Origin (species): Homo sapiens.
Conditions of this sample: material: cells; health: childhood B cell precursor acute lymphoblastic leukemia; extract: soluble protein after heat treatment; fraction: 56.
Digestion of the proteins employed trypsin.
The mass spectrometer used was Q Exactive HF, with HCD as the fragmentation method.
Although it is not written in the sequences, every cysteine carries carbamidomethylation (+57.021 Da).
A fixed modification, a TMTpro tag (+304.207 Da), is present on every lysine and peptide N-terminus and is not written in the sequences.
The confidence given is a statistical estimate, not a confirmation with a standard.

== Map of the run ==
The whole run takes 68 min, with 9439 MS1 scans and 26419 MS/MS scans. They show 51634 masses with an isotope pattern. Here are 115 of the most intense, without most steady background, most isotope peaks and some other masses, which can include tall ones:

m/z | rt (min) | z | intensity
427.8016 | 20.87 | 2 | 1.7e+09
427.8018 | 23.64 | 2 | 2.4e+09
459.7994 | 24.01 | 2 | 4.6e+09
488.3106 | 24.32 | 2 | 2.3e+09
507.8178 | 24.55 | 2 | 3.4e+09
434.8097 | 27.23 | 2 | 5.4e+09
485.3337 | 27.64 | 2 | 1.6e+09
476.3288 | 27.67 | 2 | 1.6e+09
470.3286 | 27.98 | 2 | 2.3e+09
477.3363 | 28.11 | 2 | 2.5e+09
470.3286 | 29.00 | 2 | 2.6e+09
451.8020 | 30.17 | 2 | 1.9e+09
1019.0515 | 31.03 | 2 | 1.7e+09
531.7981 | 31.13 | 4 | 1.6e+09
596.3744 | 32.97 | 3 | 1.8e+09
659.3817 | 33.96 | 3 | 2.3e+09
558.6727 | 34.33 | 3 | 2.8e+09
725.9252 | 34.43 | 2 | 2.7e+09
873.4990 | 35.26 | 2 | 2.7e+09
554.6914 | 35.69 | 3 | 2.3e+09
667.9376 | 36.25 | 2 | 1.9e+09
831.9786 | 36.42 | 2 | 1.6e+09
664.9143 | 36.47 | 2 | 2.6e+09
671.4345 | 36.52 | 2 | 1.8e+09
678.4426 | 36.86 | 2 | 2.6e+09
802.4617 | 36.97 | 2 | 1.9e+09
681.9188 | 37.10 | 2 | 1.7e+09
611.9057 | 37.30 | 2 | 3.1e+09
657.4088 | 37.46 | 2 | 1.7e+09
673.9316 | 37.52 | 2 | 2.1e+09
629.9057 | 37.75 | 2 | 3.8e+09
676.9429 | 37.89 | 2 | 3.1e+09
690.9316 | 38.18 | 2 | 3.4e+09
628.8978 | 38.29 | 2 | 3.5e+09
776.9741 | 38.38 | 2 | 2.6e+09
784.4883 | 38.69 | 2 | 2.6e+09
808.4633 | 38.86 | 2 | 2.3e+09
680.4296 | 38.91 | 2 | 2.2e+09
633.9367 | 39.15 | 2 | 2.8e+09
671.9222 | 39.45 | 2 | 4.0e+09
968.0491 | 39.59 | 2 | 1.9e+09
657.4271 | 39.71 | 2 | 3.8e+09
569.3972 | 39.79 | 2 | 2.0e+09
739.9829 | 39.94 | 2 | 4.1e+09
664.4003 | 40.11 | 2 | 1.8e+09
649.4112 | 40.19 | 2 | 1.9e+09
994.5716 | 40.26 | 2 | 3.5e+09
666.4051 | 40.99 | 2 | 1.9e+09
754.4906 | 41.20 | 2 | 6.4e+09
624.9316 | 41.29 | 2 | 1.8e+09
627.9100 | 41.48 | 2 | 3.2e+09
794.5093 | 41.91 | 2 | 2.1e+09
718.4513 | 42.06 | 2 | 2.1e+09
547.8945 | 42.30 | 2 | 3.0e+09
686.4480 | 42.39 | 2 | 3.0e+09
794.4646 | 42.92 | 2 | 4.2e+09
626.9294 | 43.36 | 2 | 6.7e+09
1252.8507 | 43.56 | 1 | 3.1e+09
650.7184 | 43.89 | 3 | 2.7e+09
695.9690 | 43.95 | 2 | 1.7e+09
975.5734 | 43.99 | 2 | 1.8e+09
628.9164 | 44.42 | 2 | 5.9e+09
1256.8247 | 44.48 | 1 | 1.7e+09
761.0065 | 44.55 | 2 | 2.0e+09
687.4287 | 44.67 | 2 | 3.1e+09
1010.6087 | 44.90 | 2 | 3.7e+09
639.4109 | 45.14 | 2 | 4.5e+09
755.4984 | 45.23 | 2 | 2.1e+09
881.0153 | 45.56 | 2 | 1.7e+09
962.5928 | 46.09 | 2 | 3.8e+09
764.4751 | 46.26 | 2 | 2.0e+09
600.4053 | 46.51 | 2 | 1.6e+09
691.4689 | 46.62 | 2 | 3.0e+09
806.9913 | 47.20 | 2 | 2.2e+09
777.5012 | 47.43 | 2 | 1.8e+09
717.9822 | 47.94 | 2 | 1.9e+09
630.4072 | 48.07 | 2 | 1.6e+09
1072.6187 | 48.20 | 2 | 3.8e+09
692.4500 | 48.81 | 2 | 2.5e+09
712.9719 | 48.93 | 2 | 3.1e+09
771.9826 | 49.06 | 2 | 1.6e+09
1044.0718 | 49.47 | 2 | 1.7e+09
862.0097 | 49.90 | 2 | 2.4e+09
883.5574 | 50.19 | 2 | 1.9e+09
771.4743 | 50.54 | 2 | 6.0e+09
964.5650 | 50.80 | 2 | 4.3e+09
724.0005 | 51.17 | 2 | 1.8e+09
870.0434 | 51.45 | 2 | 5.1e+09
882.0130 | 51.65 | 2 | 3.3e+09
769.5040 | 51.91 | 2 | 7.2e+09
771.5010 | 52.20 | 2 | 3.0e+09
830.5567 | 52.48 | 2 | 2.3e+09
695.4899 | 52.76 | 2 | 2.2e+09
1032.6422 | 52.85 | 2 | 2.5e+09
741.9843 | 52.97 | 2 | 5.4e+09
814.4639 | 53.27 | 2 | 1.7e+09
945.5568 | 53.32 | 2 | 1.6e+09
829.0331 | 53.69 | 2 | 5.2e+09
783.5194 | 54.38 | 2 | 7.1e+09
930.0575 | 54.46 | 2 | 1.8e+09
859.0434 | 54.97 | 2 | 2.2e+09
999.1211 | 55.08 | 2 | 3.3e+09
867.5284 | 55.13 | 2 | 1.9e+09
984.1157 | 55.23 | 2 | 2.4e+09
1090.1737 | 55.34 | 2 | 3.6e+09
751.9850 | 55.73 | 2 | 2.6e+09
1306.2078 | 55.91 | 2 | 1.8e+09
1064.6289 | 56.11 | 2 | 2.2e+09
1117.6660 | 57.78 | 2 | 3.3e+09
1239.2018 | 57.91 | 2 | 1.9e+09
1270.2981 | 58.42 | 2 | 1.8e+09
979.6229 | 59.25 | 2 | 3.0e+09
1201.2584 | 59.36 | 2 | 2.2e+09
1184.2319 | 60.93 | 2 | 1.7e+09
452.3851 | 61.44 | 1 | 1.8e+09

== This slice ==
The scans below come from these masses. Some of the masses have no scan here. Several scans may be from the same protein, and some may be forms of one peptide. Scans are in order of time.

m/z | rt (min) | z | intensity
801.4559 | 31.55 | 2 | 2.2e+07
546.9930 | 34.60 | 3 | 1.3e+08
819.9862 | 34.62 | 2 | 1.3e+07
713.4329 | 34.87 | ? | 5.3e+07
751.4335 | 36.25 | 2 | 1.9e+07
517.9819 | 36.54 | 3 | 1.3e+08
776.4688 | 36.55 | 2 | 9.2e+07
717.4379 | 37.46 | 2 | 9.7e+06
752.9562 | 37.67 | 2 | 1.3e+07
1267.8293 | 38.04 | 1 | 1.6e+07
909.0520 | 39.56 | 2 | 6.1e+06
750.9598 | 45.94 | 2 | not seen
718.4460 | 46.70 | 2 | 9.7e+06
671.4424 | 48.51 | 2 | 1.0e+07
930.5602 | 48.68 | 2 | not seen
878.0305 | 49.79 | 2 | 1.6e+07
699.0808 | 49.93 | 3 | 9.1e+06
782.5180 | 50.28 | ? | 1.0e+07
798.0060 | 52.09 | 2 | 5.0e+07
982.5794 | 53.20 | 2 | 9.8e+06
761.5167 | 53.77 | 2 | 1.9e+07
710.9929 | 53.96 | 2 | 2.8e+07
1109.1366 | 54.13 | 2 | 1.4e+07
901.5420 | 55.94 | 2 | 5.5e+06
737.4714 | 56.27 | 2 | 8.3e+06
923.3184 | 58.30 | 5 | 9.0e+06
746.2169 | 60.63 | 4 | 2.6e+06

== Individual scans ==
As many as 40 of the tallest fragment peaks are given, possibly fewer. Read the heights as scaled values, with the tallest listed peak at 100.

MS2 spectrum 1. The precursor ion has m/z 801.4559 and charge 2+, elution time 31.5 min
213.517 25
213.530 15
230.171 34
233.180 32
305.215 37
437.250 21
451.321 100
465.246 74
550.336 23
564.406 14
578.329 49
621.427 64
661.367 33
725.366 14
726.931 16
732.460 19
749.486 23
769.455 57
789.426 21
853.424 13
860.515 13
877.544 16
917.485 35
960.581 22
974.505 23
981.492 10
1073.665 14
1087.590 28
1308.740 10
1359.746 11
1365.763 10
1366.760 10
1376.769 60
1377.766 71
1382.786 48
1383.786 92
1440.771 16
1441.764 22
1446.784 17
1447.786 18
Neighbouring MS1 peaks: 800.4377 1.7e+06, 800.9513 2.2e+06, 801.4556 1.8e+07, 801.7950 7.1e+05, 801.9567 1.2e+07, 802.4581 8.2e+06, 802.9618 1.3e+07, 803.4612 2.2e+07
Sequences that fit:
1. CLM(ox)QQGIK | very high, 99%
From: Fermitin family homolog 3 (FERMT3, Q86UX7)
Explained peaks:
y1+ +K	451.321
y2+ +I	564.406
y3+ +G	621.427
y4+ +Q	749.486
y5+ +Q	877.544
b1+ +C	465.246
b2+ +L	578.329
b3+ +M(ox)	725.366
b4+ +Q	853.424
b5+ +Q	981.492
y4-NH3+	732.460
y5-NH3+	860.515
y6-CH4SO+	960.581
y7-CH4SO+	1073.665
b3-CH4SO+	661.367
b4-CH4SO+	789.426
b5-CH4SO+	917.485
b6-CH4SO+	974.505
b7-CH4SO+	1087.590
a1+	437.250
a2+	550.336
precursor-CH4SO++	769.455
tag ion	305.215

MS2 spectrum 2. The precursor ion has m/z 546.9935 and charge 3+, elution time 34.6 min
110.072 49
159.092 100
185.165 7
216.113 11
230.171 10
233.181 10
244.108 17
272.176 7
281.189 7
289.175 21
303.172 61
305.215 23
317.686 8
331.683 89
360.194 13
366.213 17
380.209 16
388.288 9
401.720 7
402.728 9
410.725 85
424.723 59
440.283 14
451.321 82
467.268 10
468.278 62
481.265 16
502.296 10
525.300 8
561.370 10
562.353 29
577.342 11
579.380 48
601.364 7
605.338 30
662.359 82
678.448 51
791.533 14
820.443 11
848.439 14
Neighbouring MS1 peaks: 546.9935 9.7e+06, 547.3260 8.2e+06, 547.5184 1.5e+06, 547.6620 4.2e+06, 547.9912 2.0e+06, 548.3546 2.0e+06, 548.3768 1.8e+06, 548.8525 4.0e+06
Sequences that fit:
1. YHGWIVQK | very high, 99%
From: Glycolipid transfer protein (GLTP, Q9NZD2)
Explained peaks:
y1+ +K	451.321
y2+ +Q	579.380
y3+ +V	678.448
y4+ +I	791.533
b1+ +Y	468.278
b2+ +H	605.338
b2++	303.172
b3+ +G	662.359
b3++	331.683
b4+ +W	848.439
b4++	424.723
b5++ +I	481.265
y2-H2O+	561.370
y2-NH3+	562.353
a1+	440.283
a2+	577.342
a4+	820.443
GW-CO internal	216.113
GW internal	244.108
imm(H)	110.072
imm(W)	159.092
tag ion	305.215

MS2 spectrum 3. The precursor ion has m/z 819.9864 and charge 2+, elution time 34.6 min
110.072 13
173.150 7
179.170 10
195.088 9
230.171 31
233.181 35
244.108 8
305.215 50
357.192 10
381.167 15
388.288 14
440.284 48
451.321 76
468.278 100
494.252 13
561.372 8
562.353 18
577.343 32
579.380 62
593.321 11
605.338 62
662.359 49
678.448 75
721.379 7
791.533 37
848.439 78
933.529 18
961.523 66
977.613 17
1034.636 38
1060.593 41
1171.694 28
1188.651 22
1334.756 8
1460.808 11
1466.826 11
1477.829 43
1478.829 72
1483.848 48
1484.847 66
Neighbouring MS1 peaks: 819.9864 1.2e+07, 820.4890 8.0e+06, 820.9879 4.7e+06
The same neutral mass as scan 2, in a different charge state and at about the same time. Recurring here: that scan's b1+, b2+, b3+, b4+, y1+, y2+, y3+ and y4+.
Sequences that fit:
1. YHGWIVQK | very high, 99%
From: Glycolipid transfer protein (GLTP, Q9NZD2)
Explained peaks:
y1+ +K	451.321
y2+ +Q	579.380
y3+ +V	678.448
y4+ +I	791.533
y5+ +W	977.613
y6+ +G	1034.636
y7+ +H	1171.694
b1+ +Y	468.278
b2+ +H	605.338
b3+ +G	662.359
b4+ +W	848.439
b5+ +I	961.523
b6+ +V	1060.593
b7+ +Q	1188.651
y2-H2O+	561.372
y2-NH3+	562.353
a1+	440.284
a2+	577.343
a5+	933.529
HG internal	195.088
GW internal	244.108
GWI internal	357.192
HGW internal	381.167
HGWI internal	494.252
imm(H)	110.072
tag ion	305.215

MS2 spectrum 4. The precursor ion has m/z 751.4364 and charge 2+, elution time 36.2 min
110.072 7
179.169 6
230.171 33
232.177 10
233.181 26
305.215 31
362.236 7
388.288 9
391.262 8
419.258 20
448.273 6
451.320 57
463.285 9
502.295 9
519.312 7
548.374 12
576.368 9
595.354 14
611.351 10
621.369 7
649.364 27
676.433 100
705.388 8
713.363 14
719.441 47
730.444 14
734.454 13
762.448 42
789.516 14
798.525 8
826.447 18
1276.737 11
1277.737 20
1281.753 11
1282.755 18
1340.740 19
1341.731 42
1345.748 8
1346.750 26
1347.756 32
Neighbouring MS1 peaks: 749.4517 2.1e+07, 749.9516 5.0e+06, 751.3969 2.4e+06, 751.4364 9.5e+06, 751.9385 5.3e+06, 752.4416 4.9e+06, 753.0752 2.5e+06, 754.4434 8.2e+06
Sequences that fit:
1. NM(ox)FLPQK | high, 90%
From: Cullin-5 (CUL5, Q93034)
Explained peaks:
y1+ +K	451.320
y3+ +PQ	676.433
y4+ +L	789.516
b1+ +N	419.258
b3+ +M(ox)F	713.363
b4+ +L	826.447
b2-CH4SO+	502.295
b3-CH4SO+	649.364
b4-CH4SO+	762.448
a1+	391.262
precursor-CH4SO++	719.441
tag ion	305.215

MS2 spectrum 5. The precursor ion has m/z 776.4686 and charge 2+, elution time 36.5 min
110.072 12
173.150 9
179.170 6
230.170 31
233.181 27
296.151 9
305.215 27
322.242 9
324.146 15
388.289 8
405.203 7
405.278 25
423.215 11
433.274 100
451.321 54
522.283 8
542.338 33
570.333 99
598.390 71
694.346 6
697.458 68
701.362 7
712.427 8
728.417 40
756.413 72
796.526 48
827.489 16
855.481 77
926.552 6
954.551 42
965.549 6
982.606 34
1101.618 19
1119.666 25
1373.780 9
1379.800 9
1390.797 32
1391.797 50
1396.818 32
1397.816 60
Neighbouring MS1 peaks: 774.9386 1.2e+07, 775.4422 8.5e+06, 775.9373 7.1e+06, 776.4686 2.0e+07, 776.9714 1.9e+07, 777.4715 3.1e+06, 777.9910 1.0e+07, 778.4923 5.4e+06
Sequences that fit:
1. QHWVVFK | very high, 99%
From: Fermitin family homolog 3 (FERMT3, Q86UX7)
Explained peaks:
y1+ +K	451.321
y2+ +F	598.390
y3+ +V	697.458
y4+ +V	796.526
y5+ +W	982.606
y6+ +H	1119.666
b1+ +Q	433.274
b2+ +H	570.333
b3+ +W	756.413
b4+ +V	855.481
b5+ +V	954.551
b6+ +F	1101.618
a1+	405.278
a2+	542.338
a3+	728.417
a4+	827.489
a5+	926.552
HW-CO internal	296.151
HW internal	324.146
HWV internal	423.215
HWVV internal	522.283
imm(H)	110.072
tag ion	305.215

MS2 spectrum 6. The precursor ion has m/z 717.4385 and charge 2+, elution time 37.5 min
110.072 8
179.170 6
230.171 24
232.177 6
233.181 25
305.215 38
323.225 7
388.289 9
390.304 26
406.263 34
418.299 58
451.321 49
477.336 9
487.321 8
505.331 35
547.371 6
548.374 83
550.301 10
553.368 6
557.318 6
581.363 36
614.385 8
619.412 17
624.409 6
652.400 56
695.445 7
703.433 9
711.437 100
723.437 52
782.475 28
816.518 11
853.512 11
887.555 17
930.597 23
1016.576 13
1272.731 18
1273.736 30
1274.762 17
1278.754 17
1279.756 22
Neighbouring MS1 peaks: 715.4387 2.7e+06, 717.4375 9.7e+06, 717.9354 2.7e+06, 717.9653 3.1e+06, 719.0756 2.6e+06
Sequences that fit:
1. LYAAPYK | very high, 99%
From: Glycolipid transfer protein (GLTP, Q9NZD2)
Explained peaks:
y1+ +K	451.321
y2+ +Y	614.385
y3+ +P	711.437
y4+ +A	782.475
y5+ +A	853.512
y6+ +Y	1016.576
b1+ +L	418.299
b2+ +Y	581.363
b3+ +A	652.400
b4+ +A	723.437
a1+	390.304
a2+	553.368
a3+	624.409
a4+	695.445
tag ion	305.215

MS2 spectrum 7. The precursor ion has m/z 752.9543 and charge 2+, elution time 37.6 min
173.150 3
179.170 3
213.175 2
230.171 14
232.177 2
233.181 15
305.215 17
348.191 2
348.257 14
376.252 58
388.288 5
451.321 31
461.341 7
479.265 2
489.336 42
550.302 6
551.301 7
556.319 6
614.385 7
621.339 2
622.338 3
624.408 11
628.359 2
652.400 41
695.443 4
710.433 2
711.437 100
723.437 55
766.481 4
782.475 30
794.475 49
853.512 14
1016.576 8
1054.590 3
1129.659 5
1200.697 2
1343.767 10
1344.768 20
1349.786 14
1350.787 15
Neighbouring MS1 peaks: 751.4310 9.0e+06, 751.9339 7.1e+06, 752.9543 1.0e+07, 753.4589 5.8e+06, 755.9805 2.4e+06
Compared with scan 6, this peptide measures about 71.03 Da heavier. Recurring here: that scan's y1+, y2+, y3+, y4+, y5+ and y6+. Shifted by that mass: that scan's b1+ to 489.336 (b2+ here), b2+ to 652.400 (b3+ here), b3+ to 723.437 (b4+ here), b4+ to 794.475 (b5+ here).
Sequences that fit:
1. ALYAAPYK | very high, 99%
From: Glycolipid transfer protein (GLTP, Q9NZD2)
Explained peaks:
y1+ +K	451.321
y2+ +Y	614.385
y3+ +P	711.437
y4+ +A	782.475
y5+ +A	853.512
y6+ +Y	1016.576
y7+ +L	1129.659
b1+ +A	376.252
b2+ +L	489.336
b3+ +Y	652.400
b4+ +A	723.437
b5+ +A	794.475
b7+ +PY	1054.590
a1+	348.257
a2+	461.341
a3+	624.408
a4+	695.443
a5+	766.481
LYA internal	348.191
tag ion	305.215

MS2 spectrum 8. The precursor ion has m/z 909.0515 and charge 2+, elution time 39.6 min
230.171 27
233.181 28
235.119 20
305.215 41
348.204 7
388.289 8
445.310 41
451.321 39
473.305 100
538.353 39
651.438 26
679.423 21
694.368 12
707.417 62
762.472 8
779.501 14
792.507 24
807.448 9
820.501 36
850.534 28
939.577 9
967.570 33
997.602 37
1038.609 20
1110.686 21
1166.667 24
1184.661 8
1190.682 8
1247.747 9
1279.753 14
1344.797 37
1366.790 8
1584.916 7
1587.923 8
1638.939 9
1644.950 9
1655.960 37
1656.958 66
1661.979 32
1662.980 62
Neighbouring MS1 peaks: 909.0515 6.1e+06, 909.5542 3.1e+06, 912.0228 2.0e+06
Sequences that fit:
1. PAPHLFAQLSK | very high, 99%
From: CCR4-NOT transcription complex subunit 1 (CNOT1, A5YKK6)
Explained peaks:
y1+ +K	451.321
y2+ +S	538.353
y3+ +L	651.438
y4+ +Q	779.501
y5+ +A	850.534
y6+ +F	997.602
y7+ +L	1110.686
y8+ +H	1247.747
y9+ +P	1344.797
b2+ +PA	473.305
b4+ +PH	707.417
b5+ +L	820.501
b6+ +F	967.570
b7+ +A	1038.609
b8+ +Q	1166.667
b9+ +L	1279.753
b10+ +S	1366.790
y4-NH3+	762.472
a2+	445.310
a4+	679.423
a5+	792.507
a6+	939.577
PH internal	235.119
PHL internal	348.204
PHLFAQ internal	694.368
tag ion	305.215

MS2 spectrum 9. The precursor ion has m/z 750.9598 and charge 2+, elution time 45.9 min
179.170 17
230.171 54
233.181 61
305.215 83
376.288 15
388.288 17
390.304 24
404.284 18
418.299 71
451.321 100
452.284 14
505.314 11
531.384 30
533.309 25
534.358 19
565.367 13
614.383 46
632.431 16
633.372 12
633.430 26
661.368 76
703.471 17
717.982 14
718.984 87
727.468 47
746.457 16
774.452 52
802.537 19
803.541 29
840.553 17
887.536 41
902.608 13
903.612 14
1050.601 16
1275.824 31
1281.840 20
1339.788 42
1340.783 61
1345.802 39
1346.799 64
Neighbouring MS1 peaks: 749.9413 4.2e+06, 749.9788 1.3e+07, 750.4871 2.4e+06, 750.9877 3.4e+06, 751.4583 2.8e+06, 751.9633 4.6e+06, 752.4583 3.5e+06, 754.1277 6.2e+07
Sequences that fit:
1. PMQILYK | very high, 98%
From: CCR4-NOT transcription complex subunit 1 (CNOT1, A5YKK6)
Explained peaks:
y1+ +K	451.321
y2+ +Y	614.383
y3+ +L	727.468
y4+ +I	840.553
b2+ +PM	533.309
b3+ +Q	661.368
b4+ +I	774.452
b5+ +L	887.536
b6+ +Y	1050.601
a2+	505.314
a3+	633.372
a4+	746.457
tag ion	305.215

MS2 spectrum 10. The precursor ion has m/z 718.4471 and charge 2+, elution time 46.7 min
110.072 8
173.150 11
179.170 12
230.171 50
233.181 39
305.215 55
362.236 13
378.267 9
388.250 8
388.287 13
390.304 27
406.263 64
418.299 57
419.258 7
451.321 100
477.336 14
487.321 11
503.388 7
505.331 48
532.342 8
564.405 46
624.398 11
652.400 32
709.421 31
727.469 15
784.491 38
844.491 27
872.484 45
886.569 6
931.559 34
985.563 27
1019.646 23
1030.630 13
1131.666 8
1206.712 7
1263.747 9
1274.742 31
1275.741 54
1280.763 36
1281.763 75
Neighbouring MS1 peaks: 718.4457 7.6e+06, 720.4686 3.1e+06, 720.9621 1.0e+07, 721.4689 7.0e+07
Sequences that fit:
1. TVFGYLK | very high, 99%
From: Sex comb on midleg-like protein 2 (SCML2, Q9UQR0)
Explained peaks:
y1+ +K	451.321
y2+ +L	564.405
y3+ +Y	727.469
y4+ +G	784.491
y5+ +F	931.559
y6+ +V	1030.630
b1+ +T	406.263
b2+ +V	505.331
b3+ +F	652.400
b4+ +G	709.421
b5+ +Y	872.484
b6+ +L	985.563
b2-H2O+	487.321
a1+	378.267
a2+	477.336
a5+	844.491
tag ion	305.215

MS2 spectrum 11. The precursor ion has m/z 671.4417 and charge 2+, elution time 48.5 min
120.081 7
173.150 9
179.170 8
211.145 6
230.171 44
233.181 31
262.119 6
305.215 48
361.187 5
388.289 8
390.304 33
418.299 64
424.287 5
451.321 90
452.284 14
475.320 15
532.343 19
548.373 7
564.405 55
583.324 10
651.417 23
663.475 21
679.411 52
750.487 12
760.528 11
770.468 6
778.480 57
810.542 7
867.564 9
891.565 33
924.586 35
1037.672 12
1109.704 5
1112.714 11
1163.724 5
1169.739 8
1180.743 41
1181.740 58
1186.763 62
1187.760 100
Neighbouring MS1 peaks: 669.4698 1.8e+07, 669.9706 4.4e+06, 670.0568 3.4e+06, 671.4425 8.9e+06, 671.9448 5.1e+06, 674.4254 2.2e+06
Sequences that fit:
1. LGGFVLK | very high, 99%
From: Sacsin (SACS, Q9NZJ4)
Explained peaks:
y1+ +K	451.321
y2+ +L	564.405
y3+ +V	663.475
y4+ +F	810.542
y5+ +G	867.564
y6+ +G	924.586
b1+ +L	418.299
b2+ +G	475.320
b3+ +G	532.343
b4+ +F	679.411
b5+ +V	778.480
b6+ +L	891.565
a1+	390.304
a4+	651.417
a5+	750.487
GGF internal	262.119
GGFV internal	361.187
imm(F)	120.081
tag ion	305.215

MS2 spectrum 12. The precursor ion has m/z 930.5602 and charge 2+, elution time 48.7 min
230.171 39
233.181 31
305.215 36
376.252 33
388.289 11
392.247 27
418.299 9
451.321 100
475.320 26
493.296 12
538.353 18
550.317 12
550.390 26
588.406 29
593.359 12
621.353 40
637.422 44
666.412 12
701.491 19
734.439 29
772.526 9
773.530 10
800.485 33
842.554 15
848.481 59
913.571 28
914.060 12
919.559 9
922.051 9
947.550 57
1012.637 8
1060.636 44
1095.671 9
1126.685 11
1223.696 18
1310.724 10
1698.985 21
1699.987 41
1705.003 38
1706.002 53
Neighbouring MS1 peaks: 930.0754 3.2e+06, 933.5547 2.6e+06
Sequences that fit:
1. STGALNVLYSVK | very high, 99%
From: Sacsin (SACS, Q9NZJ4)
Explained peaks:
y1+ +K	451.321
y2+ +V	550.390
y3+ +S	637.422
y4+ +Y	800.485
y5+ +L	913.571
y6+ +V	1012.637
y7+ +N	1126.685
b1+ +S	392.247
b2+ +T	493.296
b3+ +G	550.317
b4+ +A	621.353
b5+ +L	734.439
b6+ +N	848.481
b7+ +V	947.550
b8+ +L	1060.636
b9+ +Y	1223.696
b10+ +S	1310.724
a4+	593.359
a7+	919.559
precursor-NH3++	922.051
tag ion	305.215

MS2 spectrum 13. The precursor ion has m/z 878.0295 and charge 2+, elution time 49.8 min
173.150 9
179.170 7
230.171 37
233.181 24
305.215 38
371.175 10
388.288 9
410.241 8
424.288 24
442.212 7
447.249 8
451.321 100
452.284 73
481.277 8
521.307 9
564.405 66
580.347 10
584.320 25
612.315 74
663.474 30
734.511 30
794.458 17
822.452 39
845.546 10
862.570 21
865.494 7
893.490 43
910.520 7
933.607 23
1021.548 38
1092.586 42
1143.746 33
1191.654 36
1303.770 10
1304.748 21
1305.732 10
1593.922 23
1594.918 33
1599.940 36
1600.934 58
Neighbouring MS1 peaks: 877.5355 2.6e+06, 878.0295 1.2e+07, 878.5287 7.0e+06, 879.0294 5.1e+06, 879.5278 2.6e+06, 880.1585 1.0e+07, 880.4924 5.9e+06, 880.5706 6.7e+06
Sequences that fit:
1. FCPLAQAVIK | very high, 99%
From: Sacsin (SACS, Q9NZJ4)
Explained peaks:
y1+ +K	451.321
y2+ +I	564.405
y3+ +V	663.474
y4+ +A	734.511
y5+ +Q	862.570
y6+ +A	933.607
y8+ +PL	1143.746
y9+ +C	1303.770
b1+ +F	452.284
b2+ +C	612.315
b4+ +PL	822.452
b5+ +A	893.490
b6+ +Q	1021.548
b7+ +A	1092.586
b8+ +V	1191.654
b9+ +I	1304.748
y5-NH3+	845.546
a1+	424.288
a2+	584.320
a4+	794.458
a5+	865.494
CPL internal	371.175
PLAQ internal	410.241
CPLA internal	442.212
PLAQA internal	481.277
PLAQAV internal	580.347
tag ion	305.215

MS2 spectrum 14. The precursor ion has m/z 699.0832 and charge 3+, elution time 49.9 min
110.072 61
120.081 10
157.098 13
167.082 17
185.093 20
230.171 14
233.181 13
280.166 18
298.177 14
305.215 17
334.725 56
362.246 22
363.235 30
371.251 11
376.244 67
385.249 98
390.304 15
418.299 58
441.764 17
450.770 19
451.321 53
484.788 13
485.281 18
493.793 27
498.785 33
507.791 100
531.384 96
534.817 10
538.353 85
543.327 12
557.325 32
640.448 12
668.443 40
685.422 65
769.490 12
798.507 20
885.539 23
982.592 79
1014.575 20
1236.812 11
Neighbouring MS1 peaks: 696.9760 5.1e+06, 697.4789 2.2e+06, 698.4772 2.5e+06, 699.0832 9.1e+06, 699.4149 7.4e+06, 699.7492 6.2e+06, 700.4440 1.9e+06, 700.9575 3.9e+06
Sequences that fit:
1. LLHTMNVPSLFSK | very high, 99%
From: Biogenesis of lysosome-related organelles complex 1 subunit 4 (BLOC1S4, Q9NUP1)
Explained peaks:
y1+ +K	451.321
y2+ +S	538.353
y3+ +F	685.422
y4+ +L	798.507
y5+ +S	885.539
y6+ +P	982.592
b1+ +L	418.299
b2+ +L	531.384
b3+ +H	668.443
b3++	334.725
b4+ +T	769.490
b4++	385.249
b5++ +M	450.770
b6+ +N	1014.575
b6++	507.791
b7++ +V	557.325
b4-H2O++	376.244
b5-H2O++	441.764
b6-H2O++	498.785
a1+	390.304
a3+	640.448
PS-CO internal	157.098
PS-H2O internal	167.082
PS internal	185.093
PSL-H2O internal	280.166
PSL internal	298.177
imm(H)	110.072
imm(F)	120.081
tag ion	305.215

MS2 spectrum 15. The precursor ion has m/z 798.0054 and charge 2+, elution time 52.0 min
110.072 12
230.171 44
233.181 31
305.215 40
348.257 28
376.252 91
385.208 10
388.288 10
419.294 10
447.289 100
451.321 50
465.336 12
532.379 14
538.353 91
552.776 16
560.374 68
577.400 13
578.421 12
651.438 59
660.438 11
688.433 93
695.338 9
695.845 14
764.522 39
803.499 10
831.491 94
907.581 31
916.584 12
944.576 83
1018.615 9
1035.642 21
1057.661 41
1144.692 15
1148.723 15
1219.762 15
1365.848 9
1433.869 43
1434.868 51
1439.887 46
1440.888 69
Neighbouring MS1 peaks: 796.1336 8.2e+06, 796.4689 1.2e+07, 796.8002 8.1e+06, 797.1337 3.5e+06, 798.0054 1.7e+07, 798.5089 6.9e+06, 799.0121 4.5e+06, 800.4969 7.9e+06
Sequences that fit:
1. AALQE(me)LLSK | high, 90%
From: Small ribosomal subunit protein eS25 (RPS25, P62851)
Explained peaks:
y1+ +K	451.321
y2+ +S	538.353
y3+ +L	651.438
y4+ +L	764.522
y5+ +E(me)	907.581
y6+ +Q	1035.642
y7+ +L	1148.723
y8+ +A	1219.762
b1+ +A	376.252
b2+ +A	447.289
b3+ +L	560.374
b4+ +Q	688.433
b5+ +E(me)	831.491
b6+ +L	944.576
b7+ +L	1057.661
b8+ +S	1144.692
y6-NH3+	1018.615
a1+	348.257
a2+	419.294
a3+	532.379
a4+	660.438
a5+	803.499
a6+	916.584
LQE(me) internal	385.208
tag ion	305.215

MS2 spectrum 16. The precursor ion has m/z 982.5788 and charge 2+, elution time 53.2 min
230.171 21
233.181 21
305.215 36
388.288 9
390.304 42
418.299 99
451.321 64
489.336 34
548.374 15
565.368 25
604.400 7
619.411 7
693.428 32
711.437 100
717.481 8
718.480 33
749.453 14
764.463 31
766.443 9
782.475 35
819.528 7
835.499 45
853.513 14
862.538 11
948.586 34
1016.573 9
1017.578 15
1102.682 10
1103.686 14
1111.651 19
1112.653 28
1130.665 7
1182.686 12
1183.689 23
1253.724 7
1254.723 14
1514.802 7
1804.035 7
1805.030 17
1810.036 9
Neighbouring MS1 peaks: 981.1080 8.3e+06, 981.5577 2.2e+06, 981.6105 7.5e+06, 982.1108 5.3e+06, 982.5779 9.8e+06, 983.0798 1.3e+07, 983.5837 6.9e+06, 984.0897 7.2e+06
Relative to scan 7, the neutral mass is about 459.25 Da heavier. Recurring here: that scan's y1+, y3+, y4+, y5+ and y6+. Shifted by that mass: scan 7's b1+ to 835.499 (b5+ here), b2+ to 948.586 (b6+ here), b3+ to 1111.651 (b7+ here), b4+ to 1182.686 (b8+ here), b5+ to 1253.724 (b9+ here).
Sequences that fit:
1. IFQAALYAAPYK | very high, 99%
From: Glycolipid transfer protein (GLTP, Q9NZD2)
Explained peaks:
y1+ +K	451.321
y3+ +PY	711.437
y4+ +A	782.475
y5+ +A	853.513
y6+ +Y	1016.573
b1+ +I	418.299
b2+ +F	565.368
b3+ +Q	693.428
b4+ +A	764.463
b5+ +A	835.499
b6+ +L	948.586
b7+ +Y	1111.651
b8+ +A	1182.686
b9+ +A	1253.724
a1+	390.304
tag ion	305.215

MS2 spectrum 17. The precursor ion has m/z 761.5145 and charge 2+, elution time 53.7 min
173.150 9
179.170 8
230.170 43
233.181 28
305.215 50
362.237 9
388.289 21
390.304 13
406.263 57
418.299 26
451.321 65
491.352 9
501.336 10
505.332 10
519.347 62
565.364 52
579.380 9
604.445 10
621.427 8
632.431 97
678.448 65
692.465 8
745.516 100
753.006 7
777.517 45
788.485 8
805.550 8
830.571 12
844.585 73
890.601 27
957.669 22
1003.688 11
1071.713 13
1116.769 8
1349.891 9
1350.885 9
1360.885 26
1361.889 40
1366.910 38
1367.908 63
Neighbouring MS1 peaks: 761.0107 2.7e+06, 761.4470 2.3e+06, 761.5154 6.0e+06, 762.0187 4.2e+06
Sequences that fit:
1. TLLLVLNK | very high, 99%
From: Sacsin (SACS, Q9NZJ4) (or a close relative)
Explained peaks:
y1+ +K	451.321
y2+ +N	565.364
y3+ +L	678.448
y4+ +V	777.517
y5+ +L	890.601
y6+ +L	1003.688
y7+ +L	1116.769
b1+ +T	406.263
b2+ +L	519.347
b3+ +L	632.431
b4+ +L	745.516
b5+ +V	844.585
b6+ +L	957.669
b7+ +N	1071.713
b2-H2O+	501.336
a2+	491.352
precursor-NH3++	753.006
tag ion	305.215

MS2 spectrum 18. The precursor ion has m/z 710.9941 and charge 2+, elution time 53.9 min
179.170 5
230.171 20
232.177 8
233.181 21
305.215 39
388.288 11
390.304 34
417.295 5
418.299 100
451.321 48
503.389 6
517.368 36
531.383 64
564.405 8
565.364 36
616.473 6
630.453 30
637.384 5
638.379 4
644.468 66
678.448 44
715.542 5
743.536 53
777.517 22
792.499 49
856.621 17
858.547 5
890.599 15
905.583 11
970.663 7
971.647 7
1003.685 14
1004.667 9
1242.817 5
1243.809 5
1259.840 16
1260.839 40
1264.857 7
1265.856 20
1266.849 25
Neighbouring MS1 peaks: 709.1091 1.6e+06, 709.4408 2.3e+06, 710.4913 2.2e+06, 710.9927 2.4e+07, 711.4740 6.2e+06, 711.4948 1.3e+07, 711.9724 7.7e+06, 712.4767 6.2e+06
Relative to scan 17, the neutral mass is about 101.04 Da lighter. Recurring here: scan 17's y1+, y2+, y3+, y4+, y5+ and y6+. Shifted by that mass: that scan's b2+ to 418.299 (b1+ here), b3+ to 531.383 (b2+ here), b4+ to 644.468 (b3+ here), b5+ to 743.536 (b4+ here), b6+ to 856.621 (b5+ here).
Sequences that fit:
1. LLLVLNK | very high, 99%
From: Sacsin (SACS, Q9NZJ4) (or a close relative)
Explained peaks:
y1+ +K	451.321
y2+ +N	565.364
y3+ +L	678.448
y4+ +V	777.517
y5+ +L	890.599
y6+ +L	1003.685
b1+ +L	418.299
b2+ +L	531.383
b3+ +L	644.468
b4+ +V	743.536
b5+ +L	856.621
b6+ +N	970.663
a1+	390.304
a2+	503.389
a3+	616.473
a4+	715.542
tag ion	305.215
Apparently also in the isolation window: LVLPMIK, charge 2, m/z 711.47; its peaks: b2+ 517.368, y2+ 564.405, b3+ 630.453, y4+ 792.499, b5+ 858.547, y5+ 905.583

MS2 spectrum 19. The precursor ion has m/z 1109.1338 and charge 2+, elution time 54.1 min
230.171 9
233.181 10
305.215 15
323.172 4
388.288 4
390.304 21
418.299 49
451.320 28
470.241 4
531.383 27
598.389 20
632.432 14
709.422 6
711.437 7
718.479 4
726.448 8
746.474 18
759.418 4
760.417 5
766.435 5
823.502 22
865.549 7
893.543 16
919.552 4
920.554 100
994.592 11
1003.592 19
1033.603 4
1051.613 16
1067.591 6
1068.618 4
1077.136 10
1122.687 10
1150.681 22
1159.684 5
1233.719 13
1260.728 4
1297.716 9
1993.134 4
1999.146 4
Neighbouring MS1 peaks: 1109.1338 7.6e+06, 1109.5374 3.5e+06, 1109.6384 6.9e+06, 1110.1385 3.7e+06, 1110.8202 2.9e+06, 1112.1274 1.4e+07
Sequences that fit:
1. ILTNFTGVM(ox)PPQFK | very high, 99%
From: CCR4-NOT transcription complex subunit 1 (CNOT1, A5YKK6)
Explained peaks:
y1+ +K	451.320
y2+ +F	598.389
y3+ +Q	726.448
y4+ +P	823.502
y5+ +P	920.554
y6+ +M(ox)	1067.591
b1+ +I	418.299
b2+ +L	531.383
b3+ +T	632.432
b4+ +N	746.474
b5+ +F	893.543
b6+ +T	994.592
b7+ +G	1051.613
b8+ +V	1150.681
b9+ +M(ox)	1297.716
y3-NH3+	709.422
y6-CH4SO+	1003.592
y8-CH4SO+	1159.684
y9-CH4SO+	1260.728
b7-H2O+	1033.603
b9-CH4SO+	1233.719
a1+	390.304
a4+	718.479
a5+	865.549
a8+	1122.687
precursor-CH4SO++	1077.136
PPQ internal	323.172
PPQF internal	470.241
tag ion	305.215

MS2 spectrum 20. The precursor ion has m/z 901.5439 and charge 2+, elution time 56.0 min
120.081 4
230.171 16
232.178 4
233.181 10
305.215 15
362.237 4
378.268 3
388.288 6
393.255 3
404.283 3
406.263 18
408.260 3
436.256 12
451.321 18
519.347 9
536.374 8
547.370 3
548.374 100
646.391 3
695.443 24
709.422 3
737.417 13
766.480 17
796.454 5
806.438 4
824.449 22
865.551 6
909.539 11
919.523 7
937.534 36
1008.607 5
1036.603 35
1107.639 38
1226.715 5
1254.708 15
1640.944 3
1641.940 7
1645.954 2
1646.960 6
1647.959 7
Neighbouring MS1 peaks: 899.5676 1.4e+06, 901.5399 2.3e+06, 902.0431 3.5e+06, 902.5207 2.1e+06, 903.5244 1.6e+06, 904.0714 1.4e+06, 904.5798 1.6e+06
Sequences that fit:
1. TLW(diox)SLVAFPK | high, 90%
From: Cullin-5 (CUL5, Q93034)
Explained peaks:
y1+ +K	451.321
y2+ +P	548.374
y3+ +F	695.443
y4+ +A	766.480
y5+ +V	865.551
b1+ +T	406.263
b2+ +L	519.347
b3+ +W(diox)	737.417
b4+ +S	824.449
b5+ +L	937.534
b6+ +V	1036.603
b7+ +A	1107.639
b8+ +F	1254.708
b4-H2O+	806.438
b5-H2O+	919.523
a1+	378.268
a3+	709.422
a4+	796.454
a5+	909.539
a6+	1008.607
a8+	1226.715
imm(F)	120.081
tag ion	305.215

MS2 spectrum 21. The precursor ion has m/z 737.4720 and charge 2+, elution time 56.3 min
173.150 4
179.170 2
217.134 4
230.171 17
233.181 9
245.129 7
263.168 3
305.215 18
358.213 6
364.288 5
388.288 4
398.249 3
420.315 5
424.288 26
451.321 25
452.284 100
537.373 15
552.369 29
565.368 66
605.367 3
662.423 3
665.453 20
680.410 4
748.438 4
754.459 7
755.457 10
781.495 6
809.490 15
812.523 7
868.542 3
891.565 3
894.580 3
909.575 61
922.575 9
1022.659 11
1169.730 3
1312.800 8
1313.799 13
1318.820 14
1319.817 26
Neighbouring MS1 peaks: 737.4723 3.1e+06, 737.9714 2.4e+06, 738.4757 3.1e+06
Sequences that fit:
1. FLPFLTK | very high, 99%
From: Sacsin (SACS, Q9NZJ4)
Explained peaks:
y1+ +K	451.321
y2+ +T	552.369
y3+ +L	665.453
y4+ +F	812.523
y5+ +P	909.575
y6+ +L	1022.659
b1+ +F	452.284
b2+ +L	565.368
b3+ +P	662.423
b4+ +F	809.490
b5+ +L	922.575
y4-NH3++	398.249
y5-H2O+	891.565
a1+	424.288
a2+	537.373
a4+	781.495
a5+	894.580
PF-CO internal	217.134
PF internal	245.129
LPF internal	358.213
tag ion	305.215

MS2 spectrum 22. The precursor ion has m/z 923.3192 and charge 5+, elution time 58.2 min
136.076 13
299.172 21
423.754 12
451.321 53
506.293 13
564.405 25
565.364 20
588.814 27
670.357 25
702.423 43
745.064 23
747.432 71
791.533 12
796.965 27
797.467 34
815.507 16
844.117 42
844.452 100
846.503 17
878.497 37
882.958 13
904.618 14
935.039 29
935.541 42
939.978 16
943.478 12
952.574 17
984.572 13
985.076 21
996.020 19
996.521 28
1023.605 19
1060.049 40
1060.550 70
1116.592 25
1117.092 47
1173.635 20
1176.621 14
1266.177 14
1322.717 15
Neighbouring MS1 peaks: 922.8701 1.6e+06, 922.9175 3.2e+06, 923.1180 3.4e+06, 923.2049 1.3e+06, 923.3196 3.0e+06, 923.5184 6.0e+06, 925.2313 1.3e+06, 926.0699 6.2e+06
Sequences that fit:
1. SNLQVSNEPGN(deam)RYNLQLINALVLYVGTQAIAHIHNK picked at isotope +1 | very low, 35%
2. SNLQVSNEPGNRYNLQLINALVLYVGTQAIAHIHNK picked at isotope +2 | very low, 30%
3. SNLQVSNEPGNRYN(deam)LQLINALVLYVGTQAIAHIHNK picked at isotope +1 | very low, 15%
4. SNLQVSNEPGNRYNLQLIN(deam)ALVLYVGTQAIAHIHNK picked at isotope +1 | very low, 5%
5. anything else | very low, 15%
A deamidated peptide is hard to tell from a heavier isotope of the unmodified one.
From: CCR4-NOT transcription complex subunit 1 (CNOT1, A5YKK6)
Explained peaks (top candidate):
y1+ +K	451.321
y2+ +N	565.364
y3+ +H	702.423
y4+ +I	815.507
y5+ +H	952.574
y6+ +A	1023.605
y12++	796.965
y13++ +Y	878.497
y14++ +L	935.039
y15++ +V	984.572
b2+ +SN	506.293
b4+ +LQ	747.432
b5+ +V	846.503
b8+ +SNE	1176.621
b13++	882.958
b14++ +N	939.978
b15++ +L	996.521
b16++ +Q	1060.550
b17++ +L	1117.092
b18++ +I	1173.635
b20++ +NA	1266.177
b21++ +L	1322.717
y5-NH3+	935.541
INA internal	299.172
imm(Y)	136.076
y12++ isotope	797.467
y15++ isotope	985.076

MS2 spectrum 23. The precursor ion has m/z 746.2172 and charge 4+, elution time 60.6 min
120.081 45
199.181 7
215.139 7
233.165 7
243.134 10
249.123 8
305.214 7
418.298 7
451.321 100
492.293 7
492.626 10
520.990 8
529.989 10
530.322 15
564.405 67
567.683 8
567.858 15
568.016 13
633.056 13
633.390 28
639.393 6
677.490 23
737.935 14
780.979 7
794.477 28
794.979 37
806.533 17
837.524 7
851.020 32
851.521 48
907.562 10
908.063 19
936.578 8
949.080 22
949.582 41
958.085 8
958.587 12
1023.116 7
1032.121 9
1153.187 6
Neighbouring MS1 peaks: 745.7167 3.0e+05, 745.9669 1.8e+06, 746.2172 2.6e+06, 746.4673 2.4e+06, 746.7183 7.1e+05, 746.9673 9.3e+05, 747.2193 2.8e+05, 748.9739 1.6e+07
Sequences that fit:
1. LIVNRPHPWGLLITFIELIK picked at isotope +1 | very high, 99%
From: CCR4-NOT transcription complex subunit 1 (CNOT1, A5YKK6)
Explained peaks:
y1+ +K	451.321
y2+ +I	564.405
y3+ +L	677.490
y4+ +E	806.533
b1+ +L	418.298
b7++	567.858
b10++ +PWG	737.935
b10+++	492.293
b11++ +L	794.477
b11+++	529.989
b12++ +L	851.020
b12+++	567.683
b13++ +I	907.562
b14++ +T	958.085
y15-H2O++	1032.121
b14-H2O++	949.080
b15-NH3++	1023.116
IT internal	215.139
IE internal	243.134
TF internal	249.123
imm(F)	120.081
tag ion	305.214
b10+++ isotope	492.626
b11+++ isotope	530.322
b12+++ isotope	568.016
b11++ isotope	794.979
b12++ isotope	851.521
b13++ isotope	908.063
b14-H2O++ isotope	949.582
b14++ isotope	958.587

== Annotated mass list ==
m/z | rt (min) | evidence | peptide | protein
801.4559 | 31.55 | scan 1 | CLM(ox)QQGIK | FERMT3
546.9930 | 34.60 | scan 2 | YHGWIVQK | GLTP
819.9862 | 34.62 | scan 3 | YHGWIVQK | GLTP
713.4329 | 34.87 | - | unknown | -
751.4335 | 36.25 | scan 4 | NM(ox)FLPQK | CUL5
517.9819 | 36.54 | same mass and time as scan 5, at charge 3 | QHWVVFK | FERMT3
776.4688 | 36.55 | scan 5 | QHWVVFK | FERMT3
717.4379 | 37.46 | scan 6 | LYAAPYK | GLTP
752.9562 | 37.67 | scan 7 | ALYAAPYK | GLTP
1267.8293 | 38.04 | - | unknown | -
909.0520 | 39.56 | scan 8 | PAPHLFAQLSK | CNOT1
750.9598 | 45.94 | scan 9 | PMQILYK | CNOT1
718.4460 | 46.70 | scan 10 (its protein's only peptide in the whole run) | TVFGYLK | SCML2 (rests on one peptide)
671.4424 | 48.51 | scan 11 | LGGFVLK | SACS
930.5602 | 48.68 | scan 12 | STGALNVLYSVK | SACS
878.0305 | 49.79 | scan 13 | FCPLAQAVIK | SACS
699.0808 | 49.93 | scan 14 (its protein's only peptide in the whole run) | LLHTMNVPSLFSK | BLOC1S4 (rests on one peptide)
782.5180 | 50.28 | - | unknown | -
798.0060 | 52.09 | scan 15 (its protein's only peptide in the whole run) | AALQE(me)LLSK | RPS25 (rests on one peptide)
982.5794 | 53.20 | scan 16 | IFQAALYAAPYK | GLTP
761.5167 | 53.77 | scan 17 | TLLLVLNK | SACS (or a close relative)
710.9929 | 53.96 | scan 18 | LLLVLNK | SACS (or a close relative)
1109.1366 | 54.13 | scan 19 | ILTNFTGVM(ox)PPQFK | CNOT1
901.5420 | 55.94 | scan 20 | TLW(diox)SLVAFPK | CUL5
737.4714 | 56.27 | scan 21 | FLPFLTK | SACS
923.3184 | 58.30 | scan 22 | SNLQVSNEPGN(deam)RYNLQLINALVLYVGTQAIAHIHNK picked at isotope +1 (uncertain) | CNOT1
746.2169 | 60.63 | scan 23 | LIVNRPHPWGLLITFIELIK picked at isotope +1 | CNOT1

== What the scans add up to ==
- Scans 1 and 5: 2 peptides of Fermitin family homolog 3 (FERMT3, Q86UX7). These scans cover residues 235-242 and 375-381 of its 667 residues.
- Scans 2, 3, 6, 7 and 16: 4 peptides of Glycolipid transfer protein (GLTP, Q9NZD2). These scans cover residues 139-158 of its 209 residues.
- Scans 4 and 20: 2 peptides of Cullin-5 (CUL5, Q93034). These scans cover residues 633-642 and 744-750 of its 780 residues.
- Scans 8, 9, 19, 22 and 23: 5 peptides of CCR4-NOT transcription complex subunit 1 (CNOT1, A5YKK6). These scans cover residues 107-117, 2087-2093, 2164-2177, 2198-2233 and 2312-2331 of its 2376 residues.
- Scans 11, 12, 13, 17, 18 and 21: 6 peptides of Sacsin (SACS, Q9NZJ4). These scans cover residues 847-853, 1130-1137, 1284-1293, 2215-2221 and 2755-2766 of its 4579 residues. 2 of the peptides could also come from a close relative.